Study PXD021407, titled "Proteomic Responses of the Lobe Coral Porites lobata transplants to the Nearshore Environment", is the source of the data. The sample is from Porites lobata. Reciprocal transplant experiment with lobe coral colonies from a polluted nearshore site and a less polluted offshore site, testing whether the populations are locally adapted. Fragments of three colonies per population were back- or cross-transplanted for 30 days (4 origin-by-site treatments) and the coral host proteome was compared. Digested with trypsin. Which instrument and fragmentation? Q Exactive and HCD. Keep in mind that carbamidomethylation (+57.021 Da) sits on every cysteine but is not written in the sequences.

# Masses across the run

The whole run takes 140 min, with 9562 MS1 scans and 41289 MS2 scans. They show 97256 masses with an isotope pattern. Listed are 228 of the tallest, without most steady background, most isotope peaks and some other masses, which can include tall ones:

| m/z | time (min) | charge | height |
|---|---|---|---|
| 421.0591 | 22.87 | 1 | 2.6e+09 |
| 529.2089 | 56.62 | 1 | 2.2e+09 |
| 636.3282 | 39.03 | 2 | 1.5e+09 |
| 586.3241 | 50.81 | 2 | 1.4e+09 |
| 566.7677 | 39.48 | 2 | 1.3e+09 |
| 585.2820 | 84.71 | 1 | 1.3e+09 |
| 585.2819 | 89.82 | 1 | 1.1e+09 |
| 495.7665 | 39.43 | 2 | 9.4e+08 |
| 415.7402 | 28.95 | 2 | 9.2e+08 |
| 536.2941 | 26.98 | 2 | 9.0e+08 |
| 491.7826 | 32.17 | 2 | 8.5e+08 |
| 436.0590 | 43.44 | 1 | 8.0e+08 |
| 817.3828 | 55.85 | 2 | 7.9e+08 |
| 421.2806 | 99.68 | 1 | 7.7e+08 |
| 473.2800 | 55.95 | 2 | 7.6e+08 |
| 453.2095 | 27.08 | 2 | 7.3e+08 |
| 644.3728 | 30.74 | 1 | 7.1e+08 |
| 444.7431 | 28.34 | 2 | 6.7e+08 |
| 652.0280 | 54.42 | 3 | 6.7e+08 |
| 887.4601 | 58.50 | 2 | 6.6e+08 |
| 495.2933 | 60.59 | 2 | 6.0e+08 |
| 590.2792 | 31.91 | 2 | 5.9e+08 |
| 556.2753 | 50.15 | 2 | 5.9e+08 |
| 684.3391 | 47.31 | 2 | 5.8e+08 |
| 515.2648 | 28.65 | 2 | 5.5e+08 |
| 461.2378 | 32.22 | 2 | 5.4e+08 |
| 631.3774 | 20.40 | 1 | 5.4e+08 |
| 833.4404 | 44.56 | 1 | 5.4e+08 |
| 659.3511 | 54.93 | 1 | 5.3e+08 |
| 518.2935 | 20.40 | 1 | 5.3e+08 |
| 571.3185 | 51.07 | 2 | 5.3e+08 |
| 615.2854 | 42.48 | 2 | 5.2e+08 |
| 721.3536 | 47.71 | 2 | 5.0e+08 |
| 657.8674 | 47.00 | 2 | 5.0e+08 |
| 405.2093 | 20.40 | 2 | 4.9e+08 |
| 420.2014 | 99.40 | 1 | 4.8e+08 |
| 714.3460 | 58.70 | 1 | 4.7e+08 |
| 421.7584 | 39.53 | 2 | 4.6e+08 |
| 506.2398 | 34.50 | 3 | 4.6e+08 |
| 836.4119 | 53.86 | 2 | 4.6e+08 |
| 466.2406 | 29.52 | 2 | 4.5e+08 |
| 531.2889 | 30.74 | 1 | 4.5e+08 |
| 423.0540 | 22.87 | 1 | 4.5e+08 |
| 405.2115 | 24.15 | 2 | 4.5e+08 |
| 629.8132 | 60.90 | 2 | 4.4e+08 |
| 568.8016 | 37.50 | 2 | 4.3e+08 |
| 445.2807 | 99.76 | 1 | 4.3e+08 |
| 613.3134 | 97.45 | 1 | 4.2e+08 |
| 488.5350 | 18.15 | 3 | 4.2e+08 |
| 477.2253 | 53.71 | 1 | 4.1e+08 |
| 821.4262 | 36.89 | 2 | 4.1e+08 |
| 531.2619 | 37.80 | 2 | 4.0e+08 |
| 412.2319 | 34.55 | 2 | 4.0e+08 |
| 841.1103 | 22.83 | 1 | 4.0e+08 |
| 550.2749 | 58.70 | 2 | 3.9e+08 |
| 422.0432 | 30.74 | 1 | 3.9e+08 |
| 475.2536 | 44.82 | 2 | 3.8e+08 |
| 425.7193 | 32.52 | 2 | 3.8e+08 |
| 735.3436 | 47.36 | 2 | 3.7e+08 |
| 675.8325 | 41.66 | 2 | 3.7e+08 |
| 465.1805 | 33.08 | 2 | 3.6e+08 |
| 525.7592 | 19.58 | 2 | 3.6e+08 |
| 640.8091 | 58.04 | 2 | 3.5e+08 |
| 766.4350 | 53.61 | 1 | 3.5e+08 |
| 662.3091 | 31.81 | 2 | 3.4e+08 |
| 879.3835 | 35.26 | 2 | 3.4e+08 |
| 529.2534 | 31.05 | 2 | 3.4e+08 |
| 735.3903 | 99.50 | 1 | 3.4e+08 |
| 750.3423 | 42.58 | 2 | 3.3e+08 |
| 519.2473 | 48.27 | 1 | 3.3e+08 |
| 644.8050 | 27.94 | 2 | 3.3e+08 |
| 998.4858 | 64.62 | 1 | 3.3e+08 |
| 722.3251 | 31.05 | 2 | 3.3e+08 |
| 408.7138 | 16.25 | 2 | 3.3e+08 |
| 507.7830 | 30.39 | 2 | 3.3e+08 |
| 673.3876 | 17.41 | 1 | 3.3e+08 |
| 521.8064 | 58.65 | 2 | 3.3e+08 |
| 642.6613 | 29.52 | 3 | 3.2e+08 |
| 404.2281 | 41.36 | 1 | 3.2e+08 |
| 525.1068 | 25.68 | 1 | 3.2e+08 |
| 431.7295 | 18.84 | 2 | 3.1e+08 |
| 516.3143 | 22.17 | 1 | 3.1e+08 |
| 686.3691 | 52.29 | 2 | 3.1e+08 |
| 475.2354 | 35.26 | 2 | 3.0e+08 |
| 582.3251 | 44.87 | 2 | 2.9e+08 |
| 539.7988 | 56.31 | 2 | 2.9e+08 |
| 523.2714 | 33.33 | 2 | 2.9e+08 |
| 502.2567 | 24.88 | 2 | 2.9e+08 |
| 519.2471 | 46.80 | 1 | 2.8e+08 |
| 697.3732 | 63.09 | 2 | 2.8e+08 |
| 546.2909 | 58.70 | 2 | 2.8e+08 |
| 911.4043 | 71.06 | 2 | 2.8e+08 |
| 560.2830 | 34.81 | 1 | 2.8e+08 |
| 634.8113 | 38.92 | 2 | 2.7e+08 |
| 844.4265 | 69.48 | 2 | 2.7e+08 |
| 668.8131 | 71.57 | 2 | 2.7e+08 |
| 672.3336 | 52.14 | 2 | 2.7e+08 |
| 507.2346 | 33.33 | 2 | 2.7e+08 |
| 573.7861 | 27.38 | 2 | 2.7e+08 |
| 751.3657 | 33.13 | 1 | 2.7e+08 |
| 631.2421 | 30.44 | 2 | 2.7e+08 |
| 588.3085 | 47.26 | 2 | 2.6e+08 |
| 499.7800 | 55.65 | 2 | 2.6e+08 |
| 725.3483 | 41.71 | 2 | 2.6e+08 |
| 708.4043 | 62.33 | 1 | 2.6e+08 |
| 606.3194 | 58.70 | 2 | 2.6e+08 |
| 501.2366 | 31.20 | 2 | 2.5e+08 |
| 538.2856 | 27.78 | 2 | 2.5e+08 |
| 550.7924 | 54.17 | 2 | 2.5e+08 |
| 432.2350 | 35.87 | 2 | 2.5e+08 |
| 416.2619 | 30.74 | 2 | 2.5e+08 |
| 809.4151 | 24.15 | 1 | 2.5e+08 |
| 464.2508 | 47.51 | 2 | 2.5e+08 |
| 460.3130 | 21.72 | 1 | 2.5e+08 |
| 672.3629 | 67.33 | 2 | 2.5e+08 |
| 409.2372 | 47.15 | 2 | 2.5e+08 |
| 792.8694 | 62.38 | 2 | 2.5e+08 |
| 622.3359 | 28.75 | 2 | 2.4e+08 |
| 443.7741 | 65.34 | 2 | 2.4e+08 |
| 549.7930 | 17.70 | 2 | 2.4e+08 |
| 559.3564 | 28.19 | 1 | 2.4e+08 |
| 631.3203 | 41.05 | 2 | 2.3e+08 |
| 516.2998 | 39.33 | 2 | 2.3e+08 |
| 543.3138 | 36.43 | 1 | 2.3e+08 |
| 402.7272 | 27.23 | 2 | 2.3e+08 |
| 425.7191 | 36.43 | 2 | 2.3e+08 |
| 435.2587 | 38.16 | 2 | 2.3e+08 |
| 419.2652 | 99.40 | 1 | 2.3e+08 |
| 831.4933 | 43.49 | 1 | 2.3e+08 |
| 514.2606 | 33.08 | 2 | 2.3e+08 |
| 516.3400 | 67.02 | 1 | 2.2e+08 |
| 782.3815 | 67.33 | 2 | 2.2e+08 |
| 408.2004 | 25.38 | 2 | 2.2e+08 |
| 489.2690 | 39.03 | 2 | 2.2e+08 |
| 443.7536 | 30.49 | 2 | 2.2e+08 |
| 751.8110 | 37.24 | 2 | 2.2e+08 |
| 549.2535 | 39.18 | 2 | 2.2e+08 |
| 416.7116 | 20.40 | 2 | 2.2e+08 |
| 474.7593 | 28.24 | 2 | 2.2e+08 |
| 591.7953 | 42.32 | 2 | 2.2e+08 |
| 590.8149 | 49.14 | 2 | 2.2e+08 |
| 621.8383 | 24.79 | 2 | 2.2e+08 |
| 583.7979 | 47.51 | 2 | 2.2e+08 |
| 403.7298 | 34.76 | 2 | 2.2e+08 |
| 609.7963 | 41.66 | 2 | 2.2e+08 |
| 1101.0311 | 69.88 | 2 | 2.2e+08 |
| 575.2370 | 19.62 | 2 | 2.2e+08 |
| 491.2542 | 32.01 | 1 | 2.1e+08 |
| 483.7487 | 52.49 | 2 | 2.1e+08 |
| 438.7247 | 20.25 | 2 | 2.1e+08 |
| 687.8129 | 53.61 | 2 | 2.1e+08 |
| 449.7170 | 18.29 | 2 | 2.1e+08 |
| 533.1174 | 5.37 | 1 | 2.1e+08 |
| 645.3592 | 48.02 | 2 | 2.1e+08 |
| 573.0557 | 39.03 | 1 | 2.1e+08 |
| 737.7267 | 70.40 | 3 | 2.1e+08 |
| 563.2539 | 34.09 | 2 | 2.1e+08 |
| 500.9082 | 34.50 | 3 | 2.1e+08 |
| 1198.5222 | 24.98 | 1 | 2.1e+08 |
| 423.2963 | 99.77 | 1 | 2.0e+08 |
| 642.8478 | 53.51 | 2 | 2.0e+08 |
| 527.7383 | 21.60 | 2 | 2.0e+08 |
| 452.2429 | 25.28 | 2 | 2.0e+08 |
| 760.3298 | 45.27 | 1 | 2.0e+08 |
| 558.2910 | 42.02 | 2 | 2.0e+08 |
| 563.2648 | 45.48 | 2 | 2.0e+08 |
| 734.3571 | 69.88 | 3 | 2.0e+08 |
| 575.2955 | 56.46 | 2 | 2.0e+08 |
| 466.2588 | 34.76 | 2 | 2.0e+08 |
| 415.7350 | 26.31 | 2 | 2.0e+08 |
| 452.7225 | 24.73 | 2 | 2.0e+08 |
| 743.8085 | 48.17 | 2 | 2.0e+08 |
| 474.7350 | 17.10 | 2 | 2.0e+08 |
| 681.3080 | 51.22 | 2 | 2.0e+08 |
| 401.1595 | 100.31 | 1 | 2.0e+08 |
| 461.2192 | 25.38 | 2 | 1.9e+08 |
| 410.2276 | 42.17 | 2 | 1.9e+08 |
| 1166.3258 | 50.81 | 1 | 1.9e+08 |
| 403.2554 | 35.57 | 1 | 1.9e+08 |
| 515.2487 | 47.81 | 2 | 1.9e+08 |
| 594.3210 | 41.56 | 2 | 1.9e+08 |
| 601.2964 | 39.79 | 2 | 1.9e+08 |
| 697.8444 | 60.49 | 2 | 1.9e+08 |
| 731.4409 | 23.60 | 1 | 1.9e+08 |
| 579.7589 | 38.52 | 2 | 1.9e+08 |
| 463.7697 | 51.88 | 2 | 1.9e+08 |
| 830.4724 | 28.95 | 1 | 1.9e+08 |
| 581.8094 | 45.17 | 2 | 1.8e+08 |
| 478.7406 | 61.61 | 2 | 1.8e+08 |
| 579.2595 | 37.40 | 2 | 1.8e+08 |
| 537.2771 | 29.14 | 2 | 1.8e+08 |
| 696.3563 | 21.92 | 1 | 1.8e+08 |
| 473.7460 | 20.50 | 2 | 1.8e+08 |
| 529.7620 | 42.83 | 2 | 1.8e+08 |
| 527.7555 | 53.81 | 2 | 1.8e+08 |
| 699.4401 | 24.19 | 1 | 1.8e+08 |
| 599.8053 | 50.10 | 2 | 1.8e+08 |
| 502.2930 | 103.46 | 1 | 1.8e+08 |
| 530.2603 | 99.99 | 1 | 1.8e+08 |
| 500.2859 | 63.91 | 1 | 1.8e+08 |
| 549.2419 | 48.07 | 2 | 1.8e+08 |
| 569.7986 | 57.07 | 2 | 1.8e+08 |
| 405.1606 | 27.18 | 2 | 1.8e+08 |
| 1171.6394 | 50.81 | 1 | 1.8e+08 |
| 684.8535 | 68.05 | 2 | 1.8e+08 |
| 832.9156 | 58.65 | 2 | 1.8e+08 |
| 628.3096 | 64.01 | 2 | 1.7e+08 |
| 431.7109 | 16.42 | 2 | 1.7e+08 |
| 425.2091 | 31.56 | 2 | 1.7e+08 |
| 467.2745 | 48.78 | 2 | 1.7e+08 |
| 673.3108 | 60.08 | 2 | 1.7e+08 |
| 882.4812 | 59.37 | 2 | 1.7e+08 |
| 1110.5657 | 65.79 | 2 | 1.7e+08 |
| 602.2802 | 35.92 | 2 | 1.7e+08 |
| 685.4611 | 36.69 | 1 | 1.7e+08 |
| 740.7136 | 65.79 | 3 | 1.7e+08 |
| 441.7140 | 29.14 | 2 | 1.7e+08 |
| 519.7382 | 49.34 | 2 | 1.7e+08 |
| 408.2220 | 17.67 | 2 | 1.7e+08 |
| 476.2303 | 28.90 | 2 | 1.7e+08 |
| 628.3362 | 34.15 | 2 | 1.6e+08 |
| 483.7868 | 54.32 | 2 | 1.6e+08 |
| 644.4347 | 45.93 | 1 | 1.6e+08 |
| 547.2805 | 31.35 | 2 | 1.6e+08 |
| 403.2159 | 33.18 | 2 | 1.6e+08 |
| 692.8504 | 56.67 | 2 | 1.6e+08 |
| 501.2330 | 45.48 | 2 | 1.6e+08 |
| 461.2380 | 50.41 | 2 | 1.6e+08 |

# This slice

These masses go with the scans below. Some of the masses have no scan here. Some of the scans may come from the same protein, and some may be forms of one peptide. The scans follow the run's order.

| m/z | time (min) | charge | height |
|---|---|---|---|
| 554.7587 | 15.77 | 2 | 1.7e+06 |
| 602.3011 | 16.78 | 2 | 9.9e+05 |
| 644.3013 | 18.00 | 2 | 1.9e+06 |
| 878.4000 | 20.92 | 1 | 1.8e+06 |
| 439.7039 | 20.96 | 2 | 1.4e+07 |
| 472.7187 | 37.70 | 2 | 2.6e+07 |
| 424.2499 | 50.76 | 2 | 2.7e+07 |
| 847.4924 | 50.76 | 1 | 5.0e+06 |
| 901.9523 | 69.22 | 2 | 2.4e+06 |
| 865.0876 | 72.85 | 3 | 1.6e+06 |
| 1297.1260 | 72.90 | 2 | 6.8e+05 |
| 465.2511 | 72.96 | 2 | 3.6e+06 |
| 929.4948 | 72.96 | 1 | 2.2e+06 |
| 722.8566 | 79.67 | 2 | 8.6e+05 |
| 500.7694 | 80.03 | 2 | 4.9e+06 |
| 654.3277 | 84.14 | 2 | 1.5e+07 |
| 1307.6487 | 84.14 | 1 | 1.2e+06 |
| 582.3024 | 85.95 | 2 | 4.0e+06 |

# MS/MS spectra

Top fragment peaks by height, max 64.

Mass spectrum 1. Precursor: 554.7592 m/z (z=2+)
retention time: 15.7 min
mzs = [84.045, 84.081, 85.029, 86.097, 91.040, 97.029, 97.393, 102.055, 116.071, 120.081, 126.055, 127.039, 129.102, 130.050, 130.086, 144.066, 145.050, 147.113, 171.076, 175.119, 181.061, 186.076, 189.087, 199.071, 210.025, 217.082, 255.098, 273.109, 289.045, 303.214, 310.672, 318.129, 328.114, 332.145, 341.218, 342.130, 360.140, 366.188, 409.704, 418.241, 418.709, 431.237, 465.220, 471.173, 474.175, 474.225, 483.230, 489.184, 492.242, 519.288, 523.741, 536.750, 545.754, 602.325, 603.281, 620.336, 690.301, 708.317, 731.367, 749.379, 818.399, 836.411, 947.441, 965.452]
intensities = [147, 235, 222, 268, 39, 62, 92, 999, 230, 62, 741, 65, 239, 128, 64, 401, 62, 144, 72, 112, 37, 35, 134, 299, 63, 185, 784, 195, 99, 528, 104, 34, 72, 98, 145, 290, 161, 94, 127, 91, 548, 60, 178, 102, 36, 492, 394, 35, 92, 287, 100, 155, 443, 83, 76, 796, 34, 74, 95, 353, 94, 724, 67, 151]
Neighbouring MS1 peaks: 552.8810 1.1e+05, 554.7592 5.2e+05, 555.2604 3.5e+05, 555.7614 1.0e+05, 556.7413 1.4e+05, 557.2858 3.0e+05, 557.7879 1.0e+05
Best hit: (+42.01)-TESETTDRK, probability 0.99
From: UspA domain-containing protein (PLOB_00049919, A0ABN8Q3J2)
Peak annotations:
84.05	Imm-E-H2O
84.08	Imm-K-NH3
102.06	Imm-E
116.07	a1
129.10	y1-H2O
130.09	y1-NH3
144.07	b1
147.11	y1
189.09	internal ES-CO
199.07	internal ES-H2O
217.08	internal ES
255.10	b2-H2O
273.11	b2
303.21	y2
310.67	y5(2+)
318.13	internal SET
332.15	a3
342.13	b3-H2O
360.14	b3
366.19	y6-H2O(2+)
409.70	y7-H2O(2+)
418.24	y3
418.71	y7(2+)
471.17	b4-H2O
474.23	y8-H2O(2+)
483.23	y8(2+)
489.18	b4
519.29	y4
545.75	precursor-H2O(2+)
602.33	y5-H2O
620.34	y5
731.37	y6-H2O
749.38	y6
818.40	y7-H2O
836.41	y7
947.44	y8-H2O
965.45	y8

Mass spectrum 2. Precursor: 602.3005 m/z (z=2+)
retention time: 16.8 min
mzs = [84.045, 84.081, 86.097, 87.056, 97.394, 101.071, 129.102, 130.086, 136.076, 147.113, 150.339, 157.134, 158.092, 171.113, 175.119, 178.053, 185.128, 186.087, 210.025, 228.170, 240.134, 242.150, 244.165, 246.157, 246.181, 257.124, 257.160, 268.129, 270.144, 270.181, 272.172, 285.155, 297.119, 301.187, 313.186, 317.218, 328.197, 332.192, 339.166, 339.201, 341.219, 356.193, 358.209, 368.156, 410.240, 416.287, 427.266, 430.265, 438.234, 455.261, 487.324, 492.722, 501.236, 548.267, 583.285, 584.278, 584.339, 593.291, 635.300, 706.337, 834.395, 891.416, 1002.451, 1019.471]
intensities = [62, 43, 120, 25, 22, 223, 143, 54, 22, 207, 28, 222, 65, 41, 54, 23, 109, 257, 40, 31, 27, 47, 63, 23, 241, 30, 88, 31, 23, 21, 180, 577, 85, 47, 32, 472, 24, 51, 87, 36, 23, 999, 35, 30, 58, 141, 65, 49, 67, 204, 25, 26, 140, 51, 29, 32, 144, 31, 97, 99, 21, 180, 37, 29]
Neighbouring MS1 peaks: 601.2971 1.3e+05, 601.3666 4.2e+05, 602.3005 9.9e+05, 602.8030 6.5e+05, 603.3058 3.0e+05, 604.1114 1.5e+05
Best hit: ALQGQASSENAK, probability 0.99
From: Acyl-CoA dehydrogenase family member 10 (PLOB_00027749, A0ABN8NTL9)
Peak annotations:
84.05	Imm-E-H2O
84.08	Imm-K-NH3
86.10	Imm-L/I
87.06	Imm-N
101.07	Imm-Q
129.10	y1-H2O
130.09	y1-NH3
147.11	y1
157.13	a2
185.13	b2
257.12	internal GQA
313.19	b3
332.19	y3
501.24	y10-H2O(2+)
548.27	y5
593.29	precursor-H2O(2+)
635.30	y6
706.34	y7
834.40	y8
891.42	y9
1002.45	y10-NH3
1019.47	y10

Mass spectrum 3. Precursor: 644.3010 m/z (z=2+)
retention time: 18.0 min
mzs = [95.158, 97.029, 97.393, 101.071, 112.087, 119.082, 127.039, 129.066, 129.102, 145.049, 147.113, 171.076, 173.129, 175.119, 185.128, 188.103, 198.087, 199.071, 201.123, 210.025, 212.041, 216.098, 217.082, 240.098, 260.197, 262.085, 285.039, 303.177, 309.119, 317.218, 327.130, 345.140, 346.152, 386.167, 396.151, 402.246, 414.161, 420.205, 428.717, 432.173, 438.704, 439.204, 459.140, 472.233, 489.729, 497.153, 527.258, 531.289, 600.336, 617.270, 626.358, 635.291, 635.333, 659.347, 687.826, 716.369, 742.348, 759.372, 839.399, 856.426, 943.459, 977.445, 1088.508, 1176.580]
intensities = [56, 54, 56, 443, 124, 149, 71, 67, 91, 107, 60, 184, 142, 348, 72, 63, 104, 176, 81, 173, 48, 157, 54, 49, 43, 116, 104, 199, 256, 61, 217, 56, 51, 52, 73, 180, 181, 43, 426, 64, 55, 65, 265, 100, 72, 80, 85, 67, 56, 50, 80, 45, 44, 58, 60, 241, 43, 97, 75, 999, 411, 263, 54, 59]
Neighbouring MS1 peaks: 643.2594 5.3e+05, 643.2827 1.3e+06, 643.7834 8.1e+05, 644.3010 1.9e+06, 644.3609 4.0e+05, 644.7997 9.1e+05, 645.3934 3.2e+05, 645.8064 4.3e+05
Best hit: ESQSPNNEVQR, probability 0.99
From: Importin N-terminal domain-containing protein (PLOB_00043847, A0ABN8PHW5)
Peak annotations:
101.07	Imm-Q
112.09	Imm-R-NH3
175.12	y1
188.10	internal SQ-CO
198.09	internal SQ-H2O
199.07	b2-H2O
216.10	internal SQ
217.08	b2
303.18	y2
327.13	b3-H2O
345.14	b3
402.25	y3
414.16	b4-H2O
420.21	y7-NH3(2+)
428.72	y7(2+)
432.17	b4
472.23	y8(2+)
527.26	y9-H2O(2+)
531.29	y4
635.29	precursor-H2O(2+)
742.35	y6-NH3
759.37	y6
839.40	y7-NH3
856.43	y7
943.46	y8

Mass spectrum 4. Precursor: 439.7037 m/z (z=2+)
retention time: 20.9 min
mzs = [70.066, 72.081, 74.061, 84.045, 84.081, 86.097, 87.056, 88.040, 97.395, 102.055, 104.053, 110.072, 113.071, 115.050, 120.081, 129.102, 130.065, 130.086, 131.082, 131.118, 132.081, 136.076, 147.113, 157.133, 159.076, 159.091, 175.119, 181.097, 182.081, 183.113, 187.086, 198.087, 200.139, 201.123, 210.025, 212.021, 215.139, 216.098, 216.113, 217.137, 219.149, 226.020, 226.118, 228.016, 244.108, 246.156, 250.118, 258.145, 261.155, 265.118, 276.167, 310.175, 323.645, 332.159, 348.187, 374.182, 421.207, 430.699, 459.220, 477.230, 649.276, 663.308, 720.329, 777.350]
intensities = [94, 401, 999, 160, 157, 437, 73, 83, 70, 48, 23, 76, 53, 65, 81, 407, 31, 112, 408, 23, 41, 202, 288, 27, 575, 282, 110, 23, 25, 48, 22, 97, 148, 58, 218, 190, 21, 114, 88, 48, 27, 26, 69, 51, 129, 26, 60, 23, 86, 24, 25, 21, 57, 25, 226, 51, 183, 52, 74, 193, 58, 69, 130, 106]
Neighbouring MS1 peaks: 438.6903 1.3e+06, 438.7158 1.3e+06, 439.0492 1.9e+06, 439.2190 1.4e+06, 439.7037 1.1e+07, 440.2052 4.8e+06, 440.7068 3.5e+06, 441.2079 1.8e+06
Best hit: TGGWESNK, probability 0.99
From: Uncharacterized protein (PLOB_00035492, A0ABN8MWE1)
Peak annotations:
74.06	a1
84.05	Imm-E-H2O
84.08	Imm-K-NH3
87.06	Imm-N
102.06	Imm-E
115.05	internal GG
129.10	y1-H2O
130.09	y1-NH3
131.08	a2
147.11	y1
159.08	b2
159.09	Imm-W
198.09	b3-H2O
216.10	b3
216.11	internal GW-CO
244.11	internal GW
261.16	y2
323.65	y5-NH3(2+)
332.16	y5(2+)
348.19	y3
430.70	precursor-H2O(2+)
459.22	y4-H2O
477.23	y4
663.31	y5
720.33	y6
777.35	y7

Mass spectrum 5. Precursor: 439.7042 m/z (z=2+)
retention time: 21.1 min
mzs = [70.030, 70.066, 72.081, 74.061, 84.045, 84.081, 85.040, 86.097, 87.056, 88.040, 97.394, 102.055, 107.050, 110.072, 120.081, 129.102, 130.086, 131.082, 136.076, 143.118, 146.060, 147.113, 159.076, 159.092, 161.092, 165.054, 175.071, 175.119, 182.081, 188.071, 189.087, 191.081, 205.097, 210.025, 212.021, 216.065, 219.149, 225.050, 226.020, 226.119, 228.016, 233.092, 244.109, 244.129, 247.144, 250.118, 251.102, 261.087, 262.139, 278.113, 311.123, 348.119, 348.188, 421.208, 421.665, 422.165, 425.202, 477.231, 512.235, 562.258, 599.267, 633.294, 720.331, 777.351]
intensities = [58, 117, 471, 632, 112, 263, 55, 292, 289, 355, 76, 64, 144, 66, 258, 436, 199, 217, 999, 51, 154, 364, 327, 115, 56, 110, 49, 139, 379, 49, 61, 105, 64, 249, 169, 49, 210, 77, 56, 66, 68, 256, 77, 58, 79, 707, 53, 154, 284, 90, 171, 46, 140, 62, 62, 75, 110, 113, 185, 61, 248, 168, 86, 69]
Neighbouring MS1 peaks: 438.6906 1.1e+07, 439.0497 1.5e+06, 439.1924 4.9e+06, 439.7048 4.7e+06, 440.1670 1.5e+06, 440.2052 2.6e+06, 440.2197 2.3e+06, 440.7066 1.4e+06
The same precursor as scan 4 and at about the same time. Shared peaks include scan 4's b2, y1, y3, y4, y6 and y7.
Best hit: TGGWESNK, probability 0.99
From: Uncharacterized protein (PLOB_00035492, A0ABN8MWE1)
Peak annotations:
74.06	a1
84.05	Imm-E-H2O
84.08	Imm-K-NH3
87.06	Imm-N
102.06	Imm-E
129.10	y1-H2O
130.09	y1-NH3
131.08	a2
147.11	y1
159.08	b2
159.09	Imm-W
244.13	y2-NH3
348.19	y3
477.23	y4
720.33	y6
777.35	y7

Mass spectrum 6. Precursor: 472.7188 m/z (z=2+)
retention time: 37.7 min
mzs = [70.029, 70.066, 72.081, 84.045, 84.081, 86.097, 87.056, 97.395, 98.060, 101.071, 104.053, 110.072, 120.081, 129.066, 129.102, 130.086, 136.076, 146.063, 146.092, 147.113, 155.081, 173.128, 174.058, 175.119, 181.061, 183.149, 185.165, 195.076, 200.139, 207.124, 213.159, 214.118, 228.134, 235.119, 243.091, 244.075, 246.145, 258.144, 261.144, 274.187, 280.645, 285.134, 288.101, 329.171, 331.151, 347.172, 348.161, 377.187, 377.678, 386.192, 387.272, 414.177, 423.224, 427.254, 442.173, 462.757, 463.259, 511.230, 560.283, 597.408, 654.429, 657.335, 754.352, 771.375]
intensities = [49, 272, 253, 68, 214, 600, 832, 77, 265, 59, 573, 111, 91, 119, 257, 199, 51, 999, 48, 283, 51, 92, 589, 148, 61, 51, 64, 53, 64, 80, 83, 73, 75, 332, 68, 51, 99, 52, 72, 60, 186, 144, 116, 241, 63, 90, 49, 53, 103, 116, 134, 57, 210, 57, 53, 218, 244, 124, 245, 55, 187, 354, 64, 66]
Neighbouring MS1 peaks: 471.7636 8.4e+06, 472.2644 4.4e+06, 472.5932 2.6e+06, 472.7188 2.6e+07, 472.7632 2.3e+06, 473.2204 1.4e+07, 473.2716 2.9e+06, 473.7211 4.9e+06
Best hit: (+42.01)-MNPHFEK, probability 0.99
From: Nuclear transport factor 2 (PLOB_00044638, A0ABN8PMC0)
Peak annotations:
70.07	Imm-P
84.05	Imm-E-H2O
84.08	Imm-K-NH3
87.06	Imm-N
104.05	Imm-M
110.07	Imm-H
120.08	Imm-F
129.10	y1-H2O
130.09	y1-NH3
146.06	a1
147.11	y1
174.06	b1
207.12	internal PH-CO
235.12	internal PH
258.14	y2-H2O
280.65	y4(2+)
285.13	internal HF
288.10	b2
329.17	y5(2+)
377.19	y6-H2O(2+)
377.68	y6-NH3(2+)
386.19	y6(2+)
414.18	internal HFE
423.22	y3
511.23	internal PHFE
560.28	y4
657.34	y5
754.35	y6-NH3
771.38	y6

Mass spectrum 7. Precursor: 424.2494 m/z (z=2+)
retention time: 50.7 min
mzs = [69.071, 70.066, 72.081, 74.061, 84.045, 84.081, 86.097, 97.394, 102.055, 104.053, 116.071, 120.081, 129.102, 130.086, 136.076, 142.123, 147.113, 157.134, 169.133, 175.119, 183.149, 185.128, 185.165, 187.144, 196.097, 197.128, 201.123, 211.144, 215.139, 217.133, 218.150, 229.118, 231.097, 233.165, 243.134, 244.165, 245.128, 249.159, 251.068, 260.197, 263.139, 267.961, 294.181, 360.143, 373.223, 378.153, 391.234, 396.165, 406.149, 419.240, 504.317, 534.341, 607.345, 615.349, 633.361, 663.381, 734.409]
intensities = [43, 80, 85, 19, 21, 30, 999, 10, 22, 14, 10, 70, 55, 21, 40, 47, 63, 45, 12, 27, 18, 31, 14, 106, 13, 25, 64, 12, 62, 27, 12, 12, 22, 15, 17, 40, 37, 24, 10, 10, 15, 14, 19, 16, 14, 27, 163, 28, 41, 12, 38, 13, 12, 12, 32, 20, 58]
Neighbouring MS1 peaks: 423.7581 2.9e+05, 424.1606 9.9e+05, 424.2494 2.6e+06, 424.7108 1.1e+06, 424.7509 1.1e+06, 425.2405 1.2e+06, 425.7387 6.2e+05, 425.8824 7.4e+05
Best hit: ITELPFK, probability 0.99
From: Nuclear transport factor 2 (PLOB_00044638, A0ABN8PMC0)
Peak annotations:
70.07	Imm-P
74.06	Imm-T
84.05	Imm-E-H2O
84.08	Imm-K-NH3
86.10	Imm-L/I
102.06	Imm-E
120.08	Imm-F
129.10	y1-H2O
130.09	y1-NH3
147.11	y1
183.15	internal LP-CO
187.14	a2
197.13	b2-H2O
211.14	internal LP
215.14	b2
217.13	internal PF-CO
231.10	internal TE
243.13	internal EL
245.13	internal PF
294.18	y2
373.22	y3-H2O
391.23	y3
504.32	y4
615.35	y5-H2O
633.36	y5
734.41	y6

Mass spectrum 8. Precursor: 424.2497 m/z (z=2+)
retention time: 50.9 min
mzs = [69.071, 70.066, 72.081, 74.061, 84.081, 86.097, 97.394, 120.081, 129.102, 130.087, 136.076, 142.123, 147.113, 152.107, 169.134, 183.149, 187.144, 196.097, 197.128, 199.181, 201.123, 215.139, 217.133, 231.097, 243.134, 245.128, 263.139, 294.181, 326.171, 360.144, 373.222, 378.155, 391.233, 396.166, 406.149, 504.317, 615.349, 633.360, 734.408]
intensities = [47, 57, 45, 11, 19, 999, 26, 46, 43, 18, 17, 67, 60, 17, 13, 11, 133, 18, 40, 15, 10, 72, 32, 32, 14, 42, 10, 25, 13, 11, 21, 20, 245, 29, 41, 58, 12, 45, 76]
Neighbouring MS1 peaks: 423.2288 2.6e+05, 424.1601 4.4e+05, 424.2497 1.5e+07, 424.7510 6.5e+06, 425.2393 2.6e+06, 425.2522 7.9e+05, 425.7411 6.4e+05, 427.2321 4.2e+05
Same precursor as scan 7 and at about the same time. The peaks in common include that scan's b2, y1, y2, y3, y4, y5 and y6.
Best hit: ITELPFK, probability 0.99
From: Nuclear transport factor 2 (PLOB_00044638, A0ABN8PMC0)
Peak annotations:
70.07	Imm-P
74.06	Imm-T
84.08	Imm-K-NH3
86.10	Imm-L/I
120.08	Imm-F
129.10	y1-H2O
130.09	y1-NH3
147.11	y1
187.14	a2
197.13	b2-H2O
215.14	b2
217.13	internal PF-CO
231.10	internal TE
243.13	internal EL
245.13	internal PF
294.18	y2
326.17	b3-H2O
373.22	y3-H2O
391.23	y3
504.32	y4
615.35	y5-H2O
633.36	y5
734.41	y6

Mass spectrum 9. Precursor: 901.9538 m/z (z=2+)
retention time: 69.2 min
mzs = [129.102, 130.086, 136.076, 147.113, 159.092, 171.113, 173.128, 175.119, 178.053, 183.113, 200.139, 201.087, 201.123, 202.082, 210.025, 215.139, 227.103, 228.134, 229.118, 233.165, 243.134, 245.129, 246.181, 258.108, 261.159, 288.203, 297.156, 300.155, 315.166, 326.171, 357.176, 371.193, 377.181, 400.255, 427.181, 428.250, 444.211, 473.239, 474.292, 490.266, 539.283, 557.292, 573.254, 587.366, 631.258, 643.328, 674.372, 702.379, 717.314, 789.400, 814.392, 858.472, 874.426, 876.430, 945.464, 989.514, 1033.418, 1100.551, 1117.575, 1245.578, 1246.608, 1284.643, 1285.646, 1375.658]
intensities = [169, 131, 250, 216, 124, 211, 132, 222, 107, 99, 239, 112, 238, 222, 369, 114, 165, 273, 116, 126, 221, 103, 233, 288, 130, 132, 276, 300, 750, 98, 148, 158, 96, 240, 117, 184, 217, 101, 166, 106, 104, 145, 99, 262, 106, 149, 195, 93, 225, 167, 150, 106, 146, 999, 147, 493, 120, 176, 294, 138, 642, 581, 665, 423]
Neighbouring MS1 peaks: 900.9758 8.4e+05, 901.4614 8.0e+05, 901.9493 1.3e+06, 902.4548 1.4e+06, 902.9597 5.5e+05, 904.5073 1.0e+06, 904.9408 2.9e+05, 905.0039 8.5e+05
Best hit: ISNLEEQISDAEEVVK, probability 0.99
From: PX domain-containing protein (PLOB_00044563, A0ABN8PK60)
Peak annotations:
129.10	y1-H2O
130.09	y1-NH3
147.11	y1
173.13	a2
183.11	b2-H2O
200.14	internal NL-CO
201.09	internal AE
201.12	b2
202.08	internal SN
215.14	internal LE-CO
228.13	internal NL
229.12	internal EV
243.13	internal LE
246.18	y2
258.11	internal EQ
297.16	b3-H2O
315.17	b3
357.18	internal NLE
371.19	internal EQI
400.26	a4
428.25	b4
444.21	internal SNLE
474.29	y4
539.28	b5-H2O
557.29	b5
674.37	y6
789.40	y7
814.39	b7
876.43	y8
989.51	y9
1100.55	y10-NH3
1117.58	y10
1246.61	y11
1375.66	y12

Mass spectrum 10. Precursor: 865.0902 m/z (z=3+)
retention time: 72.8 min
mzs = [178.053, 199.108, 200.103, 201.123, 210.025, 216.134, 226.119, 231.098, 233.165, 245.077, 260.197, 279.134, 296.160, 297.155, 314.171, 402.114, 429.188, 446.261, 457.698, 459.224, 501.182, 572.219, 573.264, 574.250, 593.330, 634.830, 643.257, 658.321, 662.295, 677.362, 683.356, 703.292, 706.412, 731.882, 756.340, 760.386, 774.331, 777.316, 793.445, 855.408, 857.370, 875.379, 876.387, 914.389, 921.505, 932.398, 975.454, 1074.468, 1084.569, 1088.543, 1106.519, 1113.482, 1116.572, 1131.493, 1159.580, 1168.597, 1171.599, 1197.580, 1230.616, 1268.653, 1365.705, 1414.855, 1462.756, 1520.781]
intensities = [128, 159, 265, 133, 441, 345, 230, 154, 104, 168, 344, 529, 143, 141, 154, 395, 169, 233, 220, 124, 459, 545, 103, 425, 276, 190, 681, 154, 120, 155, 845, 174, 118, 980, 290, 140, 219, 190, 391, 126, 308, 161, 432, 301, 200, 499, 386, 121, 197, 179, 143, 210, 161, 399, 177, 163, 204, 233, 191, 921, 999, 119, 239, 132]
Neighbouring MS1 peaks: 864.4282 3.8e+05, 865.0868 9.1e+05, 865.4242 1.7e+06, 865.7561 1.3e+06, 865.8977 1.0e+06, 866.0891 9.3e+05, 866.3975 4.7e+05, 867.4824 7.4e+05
Best hit: GAAPPTYDEATGPPPSYQSLFGEIK, probability 0.99
From: Uncharacterized protein (PLOB_00042987, A0ABN8N214)
Peak annotations:
199.11	internal PT
200.10	b3
201.12	internal SL
245.08	internal DE
260.20	y2
296.16	internal PPT
297.16	b4
446.26	y4
459.22	internal PPTY
573.26	internal PPSYQ
574.25	internal PPTYD
593.33	y5
634.83	y11(2+)
658.32	b7
683.36	y12(2+)
703.29	internal PPTYDE
706.41	y6
731.88	y13(2+)
760.39	y14(2+)
793.45	y7
921.51	y8
1074.47	b11
1084.57	y9
1113.48	b12-H2O
1131.49	b12
1171.60	y10
1197.58	y22(2+)
1268.65	y11
1365.71	y12
1462.76	y13

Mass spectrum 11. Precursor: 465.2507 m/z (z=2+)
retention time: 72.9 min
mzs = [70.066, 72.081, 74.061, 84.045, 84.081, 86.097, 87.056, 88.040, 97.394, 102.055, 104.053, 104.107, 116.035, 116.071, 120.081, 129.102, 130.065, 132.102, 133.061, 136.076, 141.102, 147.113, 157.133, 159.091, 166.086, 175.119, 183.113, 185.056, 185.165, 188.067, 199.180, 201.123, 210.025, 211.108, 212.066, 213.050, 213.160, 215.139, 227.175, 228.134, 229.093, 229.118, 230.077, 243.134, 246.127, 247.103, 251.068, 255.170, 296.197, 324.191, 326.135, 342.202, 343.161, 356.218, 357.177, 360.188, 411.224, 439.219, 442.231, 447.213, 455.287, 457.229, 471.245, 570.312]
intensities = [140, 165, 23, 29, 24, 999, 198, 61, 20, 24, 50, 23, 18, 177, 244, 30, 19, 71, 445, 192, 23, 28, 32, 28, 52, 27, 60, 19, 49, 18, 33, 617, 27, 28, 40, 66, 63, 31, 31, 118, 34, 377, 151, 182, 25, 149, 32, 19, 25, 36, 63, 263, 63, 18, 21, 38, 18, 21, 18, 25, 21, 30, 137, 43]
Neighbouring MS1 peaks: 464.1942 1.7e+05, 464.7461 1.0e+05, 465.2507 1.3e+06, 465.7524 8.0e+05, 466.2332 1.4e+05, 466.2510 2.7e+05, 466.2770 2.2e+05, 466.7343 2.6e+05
Best hit: DLLEVLNN, probability 0.99
From: Uncharacterized protein (PLOB_00035492, A0ABN8MWE1)
Peak annotations:
72.08	Imm-V
84.05	Imm-E-H2O
86.10	Imm-L/I
87.06	Imm-N
88.04	a1
102.06	Imm-E
116.04	y1-NH3
133.06	y1
185.17	internal VL-CO
199.18	internal LL-CO
201.12	a2
211.11	b2-H2O
213.16	internal VL
215.14	internal LE-CO
227.18	internal LL
228.13	internal LN
229.09	y2-H2O
229.12	b2
230.08	y2-NH3
243.13	internal LE
247.10	y2
324.19	b3-H2O
342.20	b3
343.16	y3-NH3
356.22	internal LLE
360.19	y3
442.23	y4-NH3
455.29	internal LLEV
471.25	b4
570.31	b5

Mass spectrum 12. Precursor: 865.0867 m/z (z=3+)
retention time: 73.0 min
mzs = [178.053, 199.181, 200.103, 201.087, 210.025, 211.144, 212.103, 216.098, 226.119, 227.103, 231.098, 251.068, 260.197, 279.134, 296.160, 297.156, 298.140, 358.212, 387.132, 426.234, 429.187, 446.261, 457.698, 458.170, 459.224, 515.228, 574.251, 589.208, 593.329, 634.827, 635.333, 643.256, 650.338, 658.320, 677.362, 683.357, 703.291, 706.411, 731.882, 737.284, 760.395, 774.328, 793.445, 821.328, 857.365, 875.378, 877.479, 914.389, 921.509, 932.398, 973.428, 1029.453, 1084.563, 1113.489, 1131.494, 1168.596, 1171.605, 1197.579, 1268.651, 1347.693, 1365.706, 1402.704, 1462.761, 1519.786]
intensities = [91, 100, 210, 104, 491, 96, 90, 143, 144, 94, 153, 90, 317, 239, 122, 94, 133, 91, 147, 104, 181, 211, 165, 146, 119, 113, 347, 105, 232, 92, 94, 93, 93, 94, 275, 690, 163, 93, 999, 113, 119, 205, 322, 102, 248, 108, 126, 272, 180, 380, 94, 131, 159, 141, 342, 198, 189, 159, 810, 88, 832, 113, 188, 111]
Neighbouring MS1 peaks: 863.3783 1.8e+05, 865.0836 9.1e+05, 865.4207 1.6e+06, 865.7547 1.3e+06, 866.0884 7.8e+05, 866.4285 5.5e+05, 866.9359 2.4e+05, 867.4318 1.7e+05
Same precursor as scan 10 and at about the same time. The peaks in common include that scan's y11, y11(2+), y12, y12(2+), y13, y13(2+), y14(2+) and y22(2+).
Best hit: GAAPPTYDEATGPPPSYQSLFGEIK, probability 0.99
From: Uncharacterized protein (PLOB_00042987, A0ABN8N214)
Peak annotations:
200.10	b3
201.09	internal EA
216.10	internal QS
260.20	y2
296.16	internal PPT
297.16	b4
446.26	y4
459.22	internal PPTY
574.25	internal PPTYD
593.33	y5
634.83	y11(2+)
635.33	y11(2+) isotope
658.32	b7
683.36	y12(2+)
703.29	internal PPTYDE
706.41	y6
731.88	y13(2+)
760.40	y14(2+)
793.45	y7
921.51	y8
973.43	b10
1084.56	y9
1113.49	b12-H2O
1131.49	b12
1171.61	y10
1197.58	y22(2+)
1268.65	y11
1347.69	y12-H2O
1365.71	y12
1462.76	y13
1519.79	y14

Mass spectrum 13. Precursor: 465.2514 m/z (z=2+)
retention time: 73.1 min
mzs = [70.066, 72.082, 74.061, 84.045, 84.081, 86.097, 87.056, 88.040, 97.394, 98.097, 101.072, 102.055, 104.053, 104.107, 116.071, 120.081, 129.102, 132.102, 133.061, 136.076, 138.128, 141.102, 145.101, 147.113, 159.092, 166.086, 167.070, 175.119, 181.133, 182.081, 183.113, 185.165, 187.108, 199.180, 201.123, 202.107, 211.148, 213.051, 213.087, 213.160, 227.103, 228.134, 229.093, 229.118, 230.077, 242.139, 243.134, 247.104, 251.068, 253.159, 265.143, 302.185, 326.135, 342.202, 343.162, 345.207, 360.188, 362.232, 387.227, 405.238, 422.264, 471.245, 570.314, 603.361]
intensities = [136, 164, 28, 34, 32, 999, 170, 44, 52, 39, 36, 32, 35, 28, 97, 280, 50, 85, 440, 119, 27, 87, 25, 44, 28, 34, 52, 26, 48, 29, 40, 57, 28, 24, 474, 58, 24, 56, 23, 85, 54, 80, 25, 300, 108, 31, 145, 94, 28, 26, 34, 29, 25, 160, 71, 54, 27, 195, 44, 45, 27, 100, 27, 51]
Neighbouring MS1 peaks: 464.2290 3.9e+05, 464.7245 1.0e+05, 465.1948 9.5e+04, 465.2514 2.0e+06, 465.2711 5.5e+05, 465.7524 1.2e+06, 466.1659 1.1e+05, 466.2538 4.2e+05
Same precursor as scan 11 and at about the same time. Recurring here: scan 11's b2, b3, b4, b5, y1, y2 and y3.
Best hit: DLLEVLNN, probability 0.99
From: Uncharacterized protein (PLOB_00035492, A0ABN8MWE1)
Peak annotations:
72.08	Imm-V
84.05	Imm-E-H2O
86.10	Imm-L/I
87.06	Imm-N
88.04	a1
102.06	Imm-E
133.06	y1
185.17	internal VL-CO
201.12	a2
213.16	internal VL
228.13	internal LN
229.09	y2-H2O
229.12	b2
230.08	y2-NH3
243.13	internal LE
247.10	y2
342.20	b3
343.16	y3-NH3
360.19	y3
471.25	b4
570.31	b5

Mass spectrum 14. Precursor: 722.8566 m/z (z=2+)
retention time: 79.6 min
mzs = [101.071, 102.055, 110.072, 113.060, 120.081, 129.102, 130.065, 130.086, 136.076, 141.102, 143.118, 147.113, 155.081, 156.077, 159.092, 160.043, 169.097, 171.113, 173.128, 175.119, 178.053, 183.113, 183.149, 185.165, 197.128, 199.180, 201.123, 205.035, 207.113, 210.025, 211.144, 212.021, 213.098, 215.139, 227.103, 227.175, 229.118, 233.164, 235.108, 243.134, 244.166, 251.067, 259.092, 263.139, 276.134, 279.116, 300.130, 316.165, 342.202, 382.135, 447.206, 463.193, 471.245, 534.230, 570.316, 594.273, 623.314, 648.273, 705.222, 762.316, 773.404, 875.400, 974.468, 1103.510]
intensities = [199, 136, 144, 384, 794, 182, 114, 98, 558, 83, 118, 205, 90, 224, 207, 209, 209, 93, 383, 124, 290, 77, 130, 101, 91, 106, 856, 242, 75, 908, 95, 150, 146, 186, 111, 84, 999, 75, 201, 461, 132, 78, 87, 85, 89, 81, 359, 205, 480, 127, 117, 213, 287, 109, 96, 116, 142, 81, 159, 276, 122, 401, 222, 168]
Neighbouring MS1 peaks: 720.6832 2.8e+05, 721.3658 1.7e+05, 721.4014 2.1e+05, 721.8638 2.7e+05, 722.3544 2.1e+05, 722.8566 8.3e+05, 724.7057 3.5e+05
Compared with scan 13, the neutral mass is about 515.21 Da heavier. The peaks in common include that scan's b2, b3, b4 and b5. Shifted by that mass: scan 13's y1 to 648.27 (y6 here), y2 to 762.32 (y7 here), y3 to 875.40 (y8 here).
Best hit: DLLEVLNNAYSGH, probability 0.99
From: Uncharacterized protein (PLOB_00035492, A0ABN8MWE1)
Peak annotations:
102.06	Imm-E
110.07	Imm-H
136.08	Imm-Y
156.08	y1
201.12	a2
213.10	y2
229.12	b2
300.13	y3
342.20	b3
463.19	y4
471.25	b4
534.23	y5
570.32	b5
648.27	y6
762.32	y7
875.40	y8
974.47	y9
1103.51	y10

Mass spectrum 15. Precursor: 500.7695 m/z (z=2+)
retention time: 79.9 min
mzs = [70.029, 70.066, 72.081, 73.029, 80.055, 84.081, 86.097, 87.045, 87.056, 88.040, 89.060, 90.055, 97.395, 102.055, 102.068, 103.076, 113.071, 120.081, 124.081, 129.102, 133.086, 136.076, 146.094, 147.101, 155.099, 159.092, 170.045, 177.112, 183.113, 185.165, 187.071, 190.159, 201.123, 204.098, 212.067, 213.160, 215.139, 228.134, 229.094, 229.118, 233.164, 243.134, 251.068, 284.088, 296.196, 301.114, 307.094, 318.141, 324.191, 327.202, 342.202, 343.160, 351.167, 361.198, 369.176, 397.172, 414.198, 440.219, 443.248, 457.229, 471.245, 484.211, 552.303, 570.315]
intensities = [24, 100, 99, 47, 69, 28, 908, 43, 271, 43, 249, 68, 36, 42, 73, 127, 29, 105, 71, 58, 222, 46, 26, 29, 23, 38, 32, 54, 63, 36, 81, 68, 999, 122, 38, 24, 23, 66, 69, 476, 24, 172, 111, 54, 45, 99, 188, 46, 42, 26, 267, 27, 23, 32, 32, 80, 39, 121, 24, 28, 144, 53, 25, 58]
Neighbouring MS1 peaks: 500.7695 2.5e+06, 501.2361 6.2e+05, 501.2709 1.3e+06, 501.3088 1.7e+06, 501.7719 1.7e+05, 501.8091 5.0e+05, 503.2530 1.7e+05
Compared with scan 13, the neutral mass is about 71.04 Da heavier. Recurring here: scan 13's b2, b3, b4 and b5. Shifted by that mass: that scan's y1 to 204.10 (y2 here), y2 to 318.14 (y3 here).
Best hit: DLLEVLNNA, probability 0.99
From: Uncharacterized protein (PLOB_00035492, A0ABN8MWE1)
Peak annotations:
72.08	Imm-V
86.10	Imm-L/I
87.06	Imm-N
88.04	a1
90.06	y1
102.06	Imm-E
185.17	internal VL-CO
187.07	y2-NH3
201.12	a2
204.10	y2
213.16	internal VL
215.14	internal LE-CO
228.13	internal LN
229.09	internal NN
229.12	b2
243.13	internal LE
301.11	y3-NH3
318.14	y3
324.19	b3-H2O
327.20	internal VLN
342.20	b3
414.20	y4-NH3
443.25	a4
471.25	b4
552.30	b5-H2O
570.32	b5

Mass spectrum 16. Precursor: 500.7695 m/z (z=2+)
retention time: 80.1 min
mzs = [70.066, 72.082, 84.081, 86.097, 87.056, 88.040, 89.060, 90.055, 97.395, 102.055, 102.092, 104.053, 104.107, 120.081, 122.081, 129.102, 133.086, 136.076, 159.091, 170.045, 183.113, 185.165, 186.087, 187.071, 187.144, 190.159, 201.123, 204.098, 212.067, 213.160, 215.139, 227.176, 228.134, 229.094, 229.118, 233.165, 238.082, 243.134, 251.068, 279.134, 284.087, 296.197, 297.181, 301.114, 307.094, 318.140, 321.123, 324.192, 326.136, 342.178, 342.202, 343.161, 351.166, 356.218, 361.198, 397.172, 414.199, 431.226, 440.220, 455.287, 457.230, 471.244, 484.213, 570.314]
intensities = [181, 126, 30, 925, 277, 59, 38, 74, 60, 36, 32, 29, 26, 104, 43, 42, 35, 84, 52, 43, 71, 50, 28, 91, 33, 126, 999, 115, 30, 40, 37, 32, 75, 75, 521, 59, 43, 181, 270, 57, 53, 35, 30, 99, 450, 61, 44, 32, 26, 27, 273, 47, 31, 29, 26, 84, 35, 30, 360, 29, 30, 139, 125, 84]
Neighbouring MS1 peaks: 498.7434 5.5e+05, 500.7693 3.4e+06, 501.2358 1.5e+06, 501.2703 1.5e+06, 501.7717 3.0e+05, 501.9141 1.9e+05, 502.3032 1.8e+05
The same precursor as scan 15 and at about the same time. The peaks in common include scan 15's b2, b3, b4, b5, y1, y2 and y3.
Best hit: DLLEVLNNA, probability 0.99
From: Uncharacterized protein (PLOB_00035492, A0ABN8MWE1)
Peak annotations:
72.08	Imm-V
86.10	Imm-L/I
87.06	Imm-N
88.04	a1
90.06	y1
102.06	Imm-E
185.17	internal VL-CO
186.09	y2-H2O
187.07	y2-NH3
201.12	a2
204.10	y2
213.16	internal VL
215.14	internal LE-CO
227.18	internal LL
228.13	internal LN
229.09	internal NN
229.12	b2
243.13	internal LE
301.11	y3-NH3
318.14	y3
324.19	b3-H2O
342.18	internal LNN
342.20	b3
356.22	internal LLE
414.20	y4-NH3
431.23	y4
455.29	internal LLEV
471.24	b4
570.31	b5

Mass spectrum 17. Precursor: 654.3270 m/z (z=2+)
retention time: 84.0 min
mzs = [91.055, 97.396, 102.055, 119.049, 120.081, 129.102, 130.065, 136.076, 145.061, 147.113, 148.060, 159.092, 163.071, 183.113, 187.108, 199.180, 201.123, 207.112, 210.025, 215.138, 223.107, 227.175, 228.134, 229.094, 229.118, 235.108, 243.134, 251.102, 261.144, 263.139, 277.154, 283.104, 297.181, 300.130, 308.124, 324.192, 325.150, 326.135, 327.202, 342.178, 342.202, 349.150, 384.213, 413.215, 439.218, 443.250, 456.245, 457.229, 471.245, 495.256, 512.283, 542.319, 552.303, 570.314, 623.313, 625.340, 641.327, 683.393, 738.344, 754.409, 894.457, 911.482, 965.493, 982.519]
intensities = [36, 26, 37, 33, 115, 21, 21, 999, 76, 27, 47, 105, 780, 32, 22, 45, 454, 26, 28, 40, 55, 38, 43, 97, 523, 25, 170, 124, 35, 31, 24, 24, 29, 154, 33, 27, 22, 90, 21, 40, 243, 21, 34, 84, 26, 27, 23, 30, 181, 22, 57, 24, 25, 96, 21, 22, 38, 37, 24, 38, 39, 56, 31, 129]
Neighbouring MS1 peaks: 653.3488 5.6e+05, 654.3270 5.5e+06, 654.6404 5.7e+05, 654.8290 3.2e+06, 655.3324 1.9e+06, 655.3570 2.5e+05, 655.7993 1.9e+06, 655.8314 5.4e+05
Compared with scan 14, the neutral mass is about 137.06 Da lighter. Recurring here: that scan's b2, b3, b4 and b5. Shifted by that mass: that scan's y3 to 163.07 (y2 here), y4 to 326.14 (y3 here), y8 to 738.34 (y7 here).
Best hit: DLLEVLNNAYSG, probability 0.99
From: Uncharacterized protein (PLOB_00035492, A0ABN8MWE1)
Peak annotations:
102.06	Imm-E
136.08	Imm-Y
145.06	y2-H2O
163.07	y2
199.18	internal LL-CO
201.12	a2
207.11	internal AY-CO
215.14	internal LE-CO
223.11	internal YS-CO
227.18	internal LL
228.13	internal LN
229.09	internal NN
229.12	b2
235.11	internal AY
243.13	internal LE
251.10	internal YS
300.13	internal NNA
308.12	y3-H2O
324.19	b3-H2O
326.14	y3
327.20	internal VLN
342.18	internal LNN
342.20	b3
349.15	internal NAY
413.22	internal LNNA
443.25	a4
456.25	internal EVLN
471.25	b4
542.32	a5
552.30	b5-H2O
570.31	b5
683.39	b6
738.34	y7
894.46	b8-NH3
911.48	b8
965.49	b9-NH3
982.52	b9

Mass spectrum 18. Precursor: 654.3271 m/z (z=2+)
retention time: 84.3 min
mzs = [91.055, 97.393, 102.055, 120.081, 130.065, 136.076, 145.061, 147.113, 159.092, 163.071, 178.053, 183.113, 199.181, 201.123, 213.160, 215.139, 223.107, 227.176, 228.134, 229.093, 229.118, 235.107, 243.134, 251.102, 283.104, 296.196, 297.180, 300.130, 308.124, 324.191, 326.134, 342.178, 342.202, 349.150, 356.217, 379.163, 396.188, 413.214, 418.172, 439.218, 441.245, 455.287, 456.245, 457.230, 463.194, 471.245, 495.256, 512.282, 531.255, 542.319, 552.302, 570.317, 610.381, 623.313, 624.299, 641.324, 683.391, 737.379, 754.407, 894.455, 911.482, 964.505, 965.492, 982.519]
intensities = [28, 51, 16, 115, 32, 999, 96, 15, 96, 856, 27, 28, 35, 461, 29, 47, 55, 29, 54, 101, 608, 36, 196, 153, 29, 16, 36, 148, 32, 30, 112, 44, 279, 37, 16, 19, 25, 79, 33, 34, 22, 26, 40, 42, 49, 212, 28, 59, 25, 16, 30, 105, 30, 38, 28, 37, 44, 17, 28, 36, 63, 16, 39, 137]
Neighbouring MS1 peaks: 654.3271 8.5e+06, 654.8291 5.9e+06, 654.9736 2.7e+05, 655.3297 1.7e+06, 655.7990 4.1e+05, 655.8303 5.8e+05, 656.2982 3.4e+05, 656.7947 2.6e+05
The same precursor as scan 17 and at about the same time. Shared peaks include that scan's b3, b4, b5, b6, b8, b9, y2 and y3.
Best hit: DLLEVLNNAYSG, probability 0.99
From: Uncharacterized protein (PLOB_00035492, A0ABN8MWE1)
Peak annotations:
102.06	Imm-E
136.08	Imm-Y
145.06	y2-H2O
163.07	y2
199.18	internal LL-CO
201.12	a2
213.16	internal VL
215.14	internal LE-CO
223.11	internal YS-CO
227.18	internal LL
228.13	internal LN
229.09	internal NN
229.12	b2
235.11	internal AY
243.13	internal LE
251.10	internal YS
300.13	internal NNA
308.12	y3-H2O
324.19	b3-H2O
326.13	y3
342.18	internal LNN
342.20	b3
349.15	internal NAY
356.22	internal LLE
379.16	y4-H2O
413.21	internal LNNA
441.25	internal VLNN
455.29	internal LLEV
456.25	internal EVLN
463.19	internal NNAY
471.25	b4
542.32	a5
552.30	b5-H2O
570.32	b5
683.39	b6
894.46	b8-NH3
911.48	b8
964.51	b9-H2O
965.49	b9-NH3
982.52	b9

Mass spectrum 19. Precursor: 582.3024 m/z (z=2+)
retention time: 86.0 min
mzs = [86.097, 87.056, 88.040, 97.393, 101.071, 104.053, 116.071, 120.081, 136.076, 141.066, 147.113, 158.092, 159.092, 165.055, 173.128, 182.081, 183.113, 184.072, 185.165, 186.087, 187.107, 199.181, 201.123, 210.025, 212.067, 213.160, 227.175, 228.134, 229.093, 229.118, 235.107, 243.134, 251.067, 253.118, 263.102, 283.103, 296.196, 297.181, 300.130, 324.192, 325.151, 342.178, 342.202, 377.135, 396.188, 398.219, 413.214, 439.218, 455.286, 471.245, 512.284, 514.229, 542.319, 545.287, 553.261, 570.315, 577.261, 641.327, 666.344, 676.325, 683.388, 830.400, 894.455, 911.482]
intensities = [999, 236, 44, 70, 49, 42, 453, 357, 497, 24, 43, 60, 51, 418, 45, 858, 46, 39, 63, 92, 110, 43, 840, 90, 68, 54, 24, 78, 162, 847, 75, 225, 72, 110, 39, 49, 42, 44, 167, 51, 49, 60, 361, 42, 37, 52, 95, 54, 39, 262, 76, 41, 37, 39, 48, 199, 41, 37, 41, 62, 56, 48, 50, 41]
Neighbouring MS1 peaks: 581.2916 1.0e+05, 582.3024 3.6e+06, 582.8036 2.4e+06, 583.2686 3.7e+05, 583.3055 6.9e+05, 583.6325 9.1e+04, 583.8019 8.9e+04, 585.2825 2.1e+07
Compared with scan 17, the neutral mass is about 144.05 Da lighter. The peaks in common include scan 17's b2, b3, b4, b5 and b8. Moved by the same mass: scan 17's y3 to 182.08 (y1 here).
Best hit: DLLEVLNNAY, probability 0.99
From: Uncharacterized protein (PLOB_00035492, A0ABN8MWE1)
Peak annotations:
86.10	Imm-L/I
87.06	Imm-N
88.04	a1
136.08	Imm-Y
158.09	internal NA-CO
182.08	y1
185.17	internal VL-CO
186.09	internal NA
199.18	internal LL-CO
201.12	a2
213.16	internal VL
227.18	internal LL
228.13	internal LN
229.09	internal NN
229.12	b2
235.11	y2-H2O
243.13	internal LE
253.12	y2
300.13	internal NNA
324.19	b3-H2O
342.18	internal LNN
342.20	b3
413.21	internal LNNA
455.29	internal LLEV
471.25	b4
542.32	a5
570.32	b5
577.26	y5-NH3
676.33	y6-NH3
894.46	b8-NH3
911.48	b8

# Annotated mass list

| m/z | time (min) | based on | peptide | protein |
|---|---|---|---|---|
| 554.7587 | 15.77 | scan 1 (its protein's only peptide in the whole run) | (+42.01)-TESETTDRK | UspA domain-containing protein (A0ABN8Q3J2) (rests on one peptide) |
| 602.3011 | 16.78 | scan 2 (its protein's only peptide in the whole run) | ALQGQASSENAK | Acyl-CoA dehydrogenase family member 10 (A0ABN8NTL9) (rests on one peptide) |
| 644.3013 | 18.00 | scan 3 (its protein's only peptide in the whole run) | ESQSPNNEVQR | Importin N-terminal domain-containing protein (A0ABN8PHW5) (rests on one peptide) |
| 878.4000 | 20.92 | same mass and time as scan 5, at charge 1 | TGGWESNK | Uncharacterized protein (A0ABN8MWE1) |
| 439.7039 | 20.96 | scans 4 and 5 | TGGWESNK | Uncharacterized protein (A0ABN8MWE1) |
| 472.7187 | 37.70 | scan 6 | (+42.01)-MNPHFEK | Nuclear transport factor 2 (A0ABN8PMC0) |
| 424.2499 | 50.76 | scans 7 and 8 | ITELPFK | Nuclear transport factor 2 (A0ABN8PMC0) |
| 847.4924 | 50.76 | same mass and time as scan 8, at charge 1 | ITELPFK | Nuclear transport factor 2 (A0ABN8PMC0) |
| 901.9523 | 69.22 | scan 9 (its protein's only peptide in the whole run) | ISNLEEQISDAEEVVK | PX domain-containing protein (A0ABN8PK60) (rests on one peptide) |
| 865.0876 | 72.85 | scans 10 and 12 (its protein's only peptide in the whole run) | GAAPPTYDEATGPPPSYQSLFGEIK | Uncharacterized protein (A0ABN8N214) (rests on one peptide) |
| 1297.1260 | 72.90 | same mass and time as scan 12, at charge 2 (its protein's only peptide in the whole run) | GAAPPTYDEATGPPPSYQSLFGEIK | Uncharacterized protein (A0ABN8N214) (rests on one peptide) |
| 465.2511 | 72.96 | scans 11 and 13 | DLLEVLNN | Uncharacterized protein (A0ABN8MWE1) |
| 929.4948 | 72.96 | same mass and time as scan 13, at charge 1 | DLLEVLNN | Uncharacterized protein (A0ABN8MWE1) |
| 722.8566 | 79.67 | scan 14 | DLLEVLNNAYSGH | Uncharacterized protein (A0ABN8MWE1) |
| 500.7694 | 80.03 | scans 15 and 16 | DLLEVLNNA | Uncharacterized protein (A0ABN8MWE1) |
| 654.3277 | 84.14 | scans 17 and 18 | DLLEVLNNAYSG | Uncharacterized protein (A0ABN8MWE1) |
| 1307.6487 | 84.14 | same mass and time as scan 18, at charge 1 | DLLEVLNNAYSG | Uncharacterized protein (A0ABN8MWE1) |
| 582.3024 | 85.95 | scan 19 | DLLEVLNNAY | Uncharacterized protein (A0ABN8MWE1) |

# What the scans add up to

- Scans 4, 5, 11, 13, 14, 15, 16, 17, 18 and 19: 6 peptides of Uncharacterized protein (PLOB_00035492, A0ABN8MWE1). These scans cover residues 129-149 of its 163 residues.
- Scans 6, 7 and 8: 2 peptides of Nuclear transport factor 2 (PLOB_00044638, A0ABN8PMC0). These scans cover residues 1-7 and 54-60 of its 125 residues.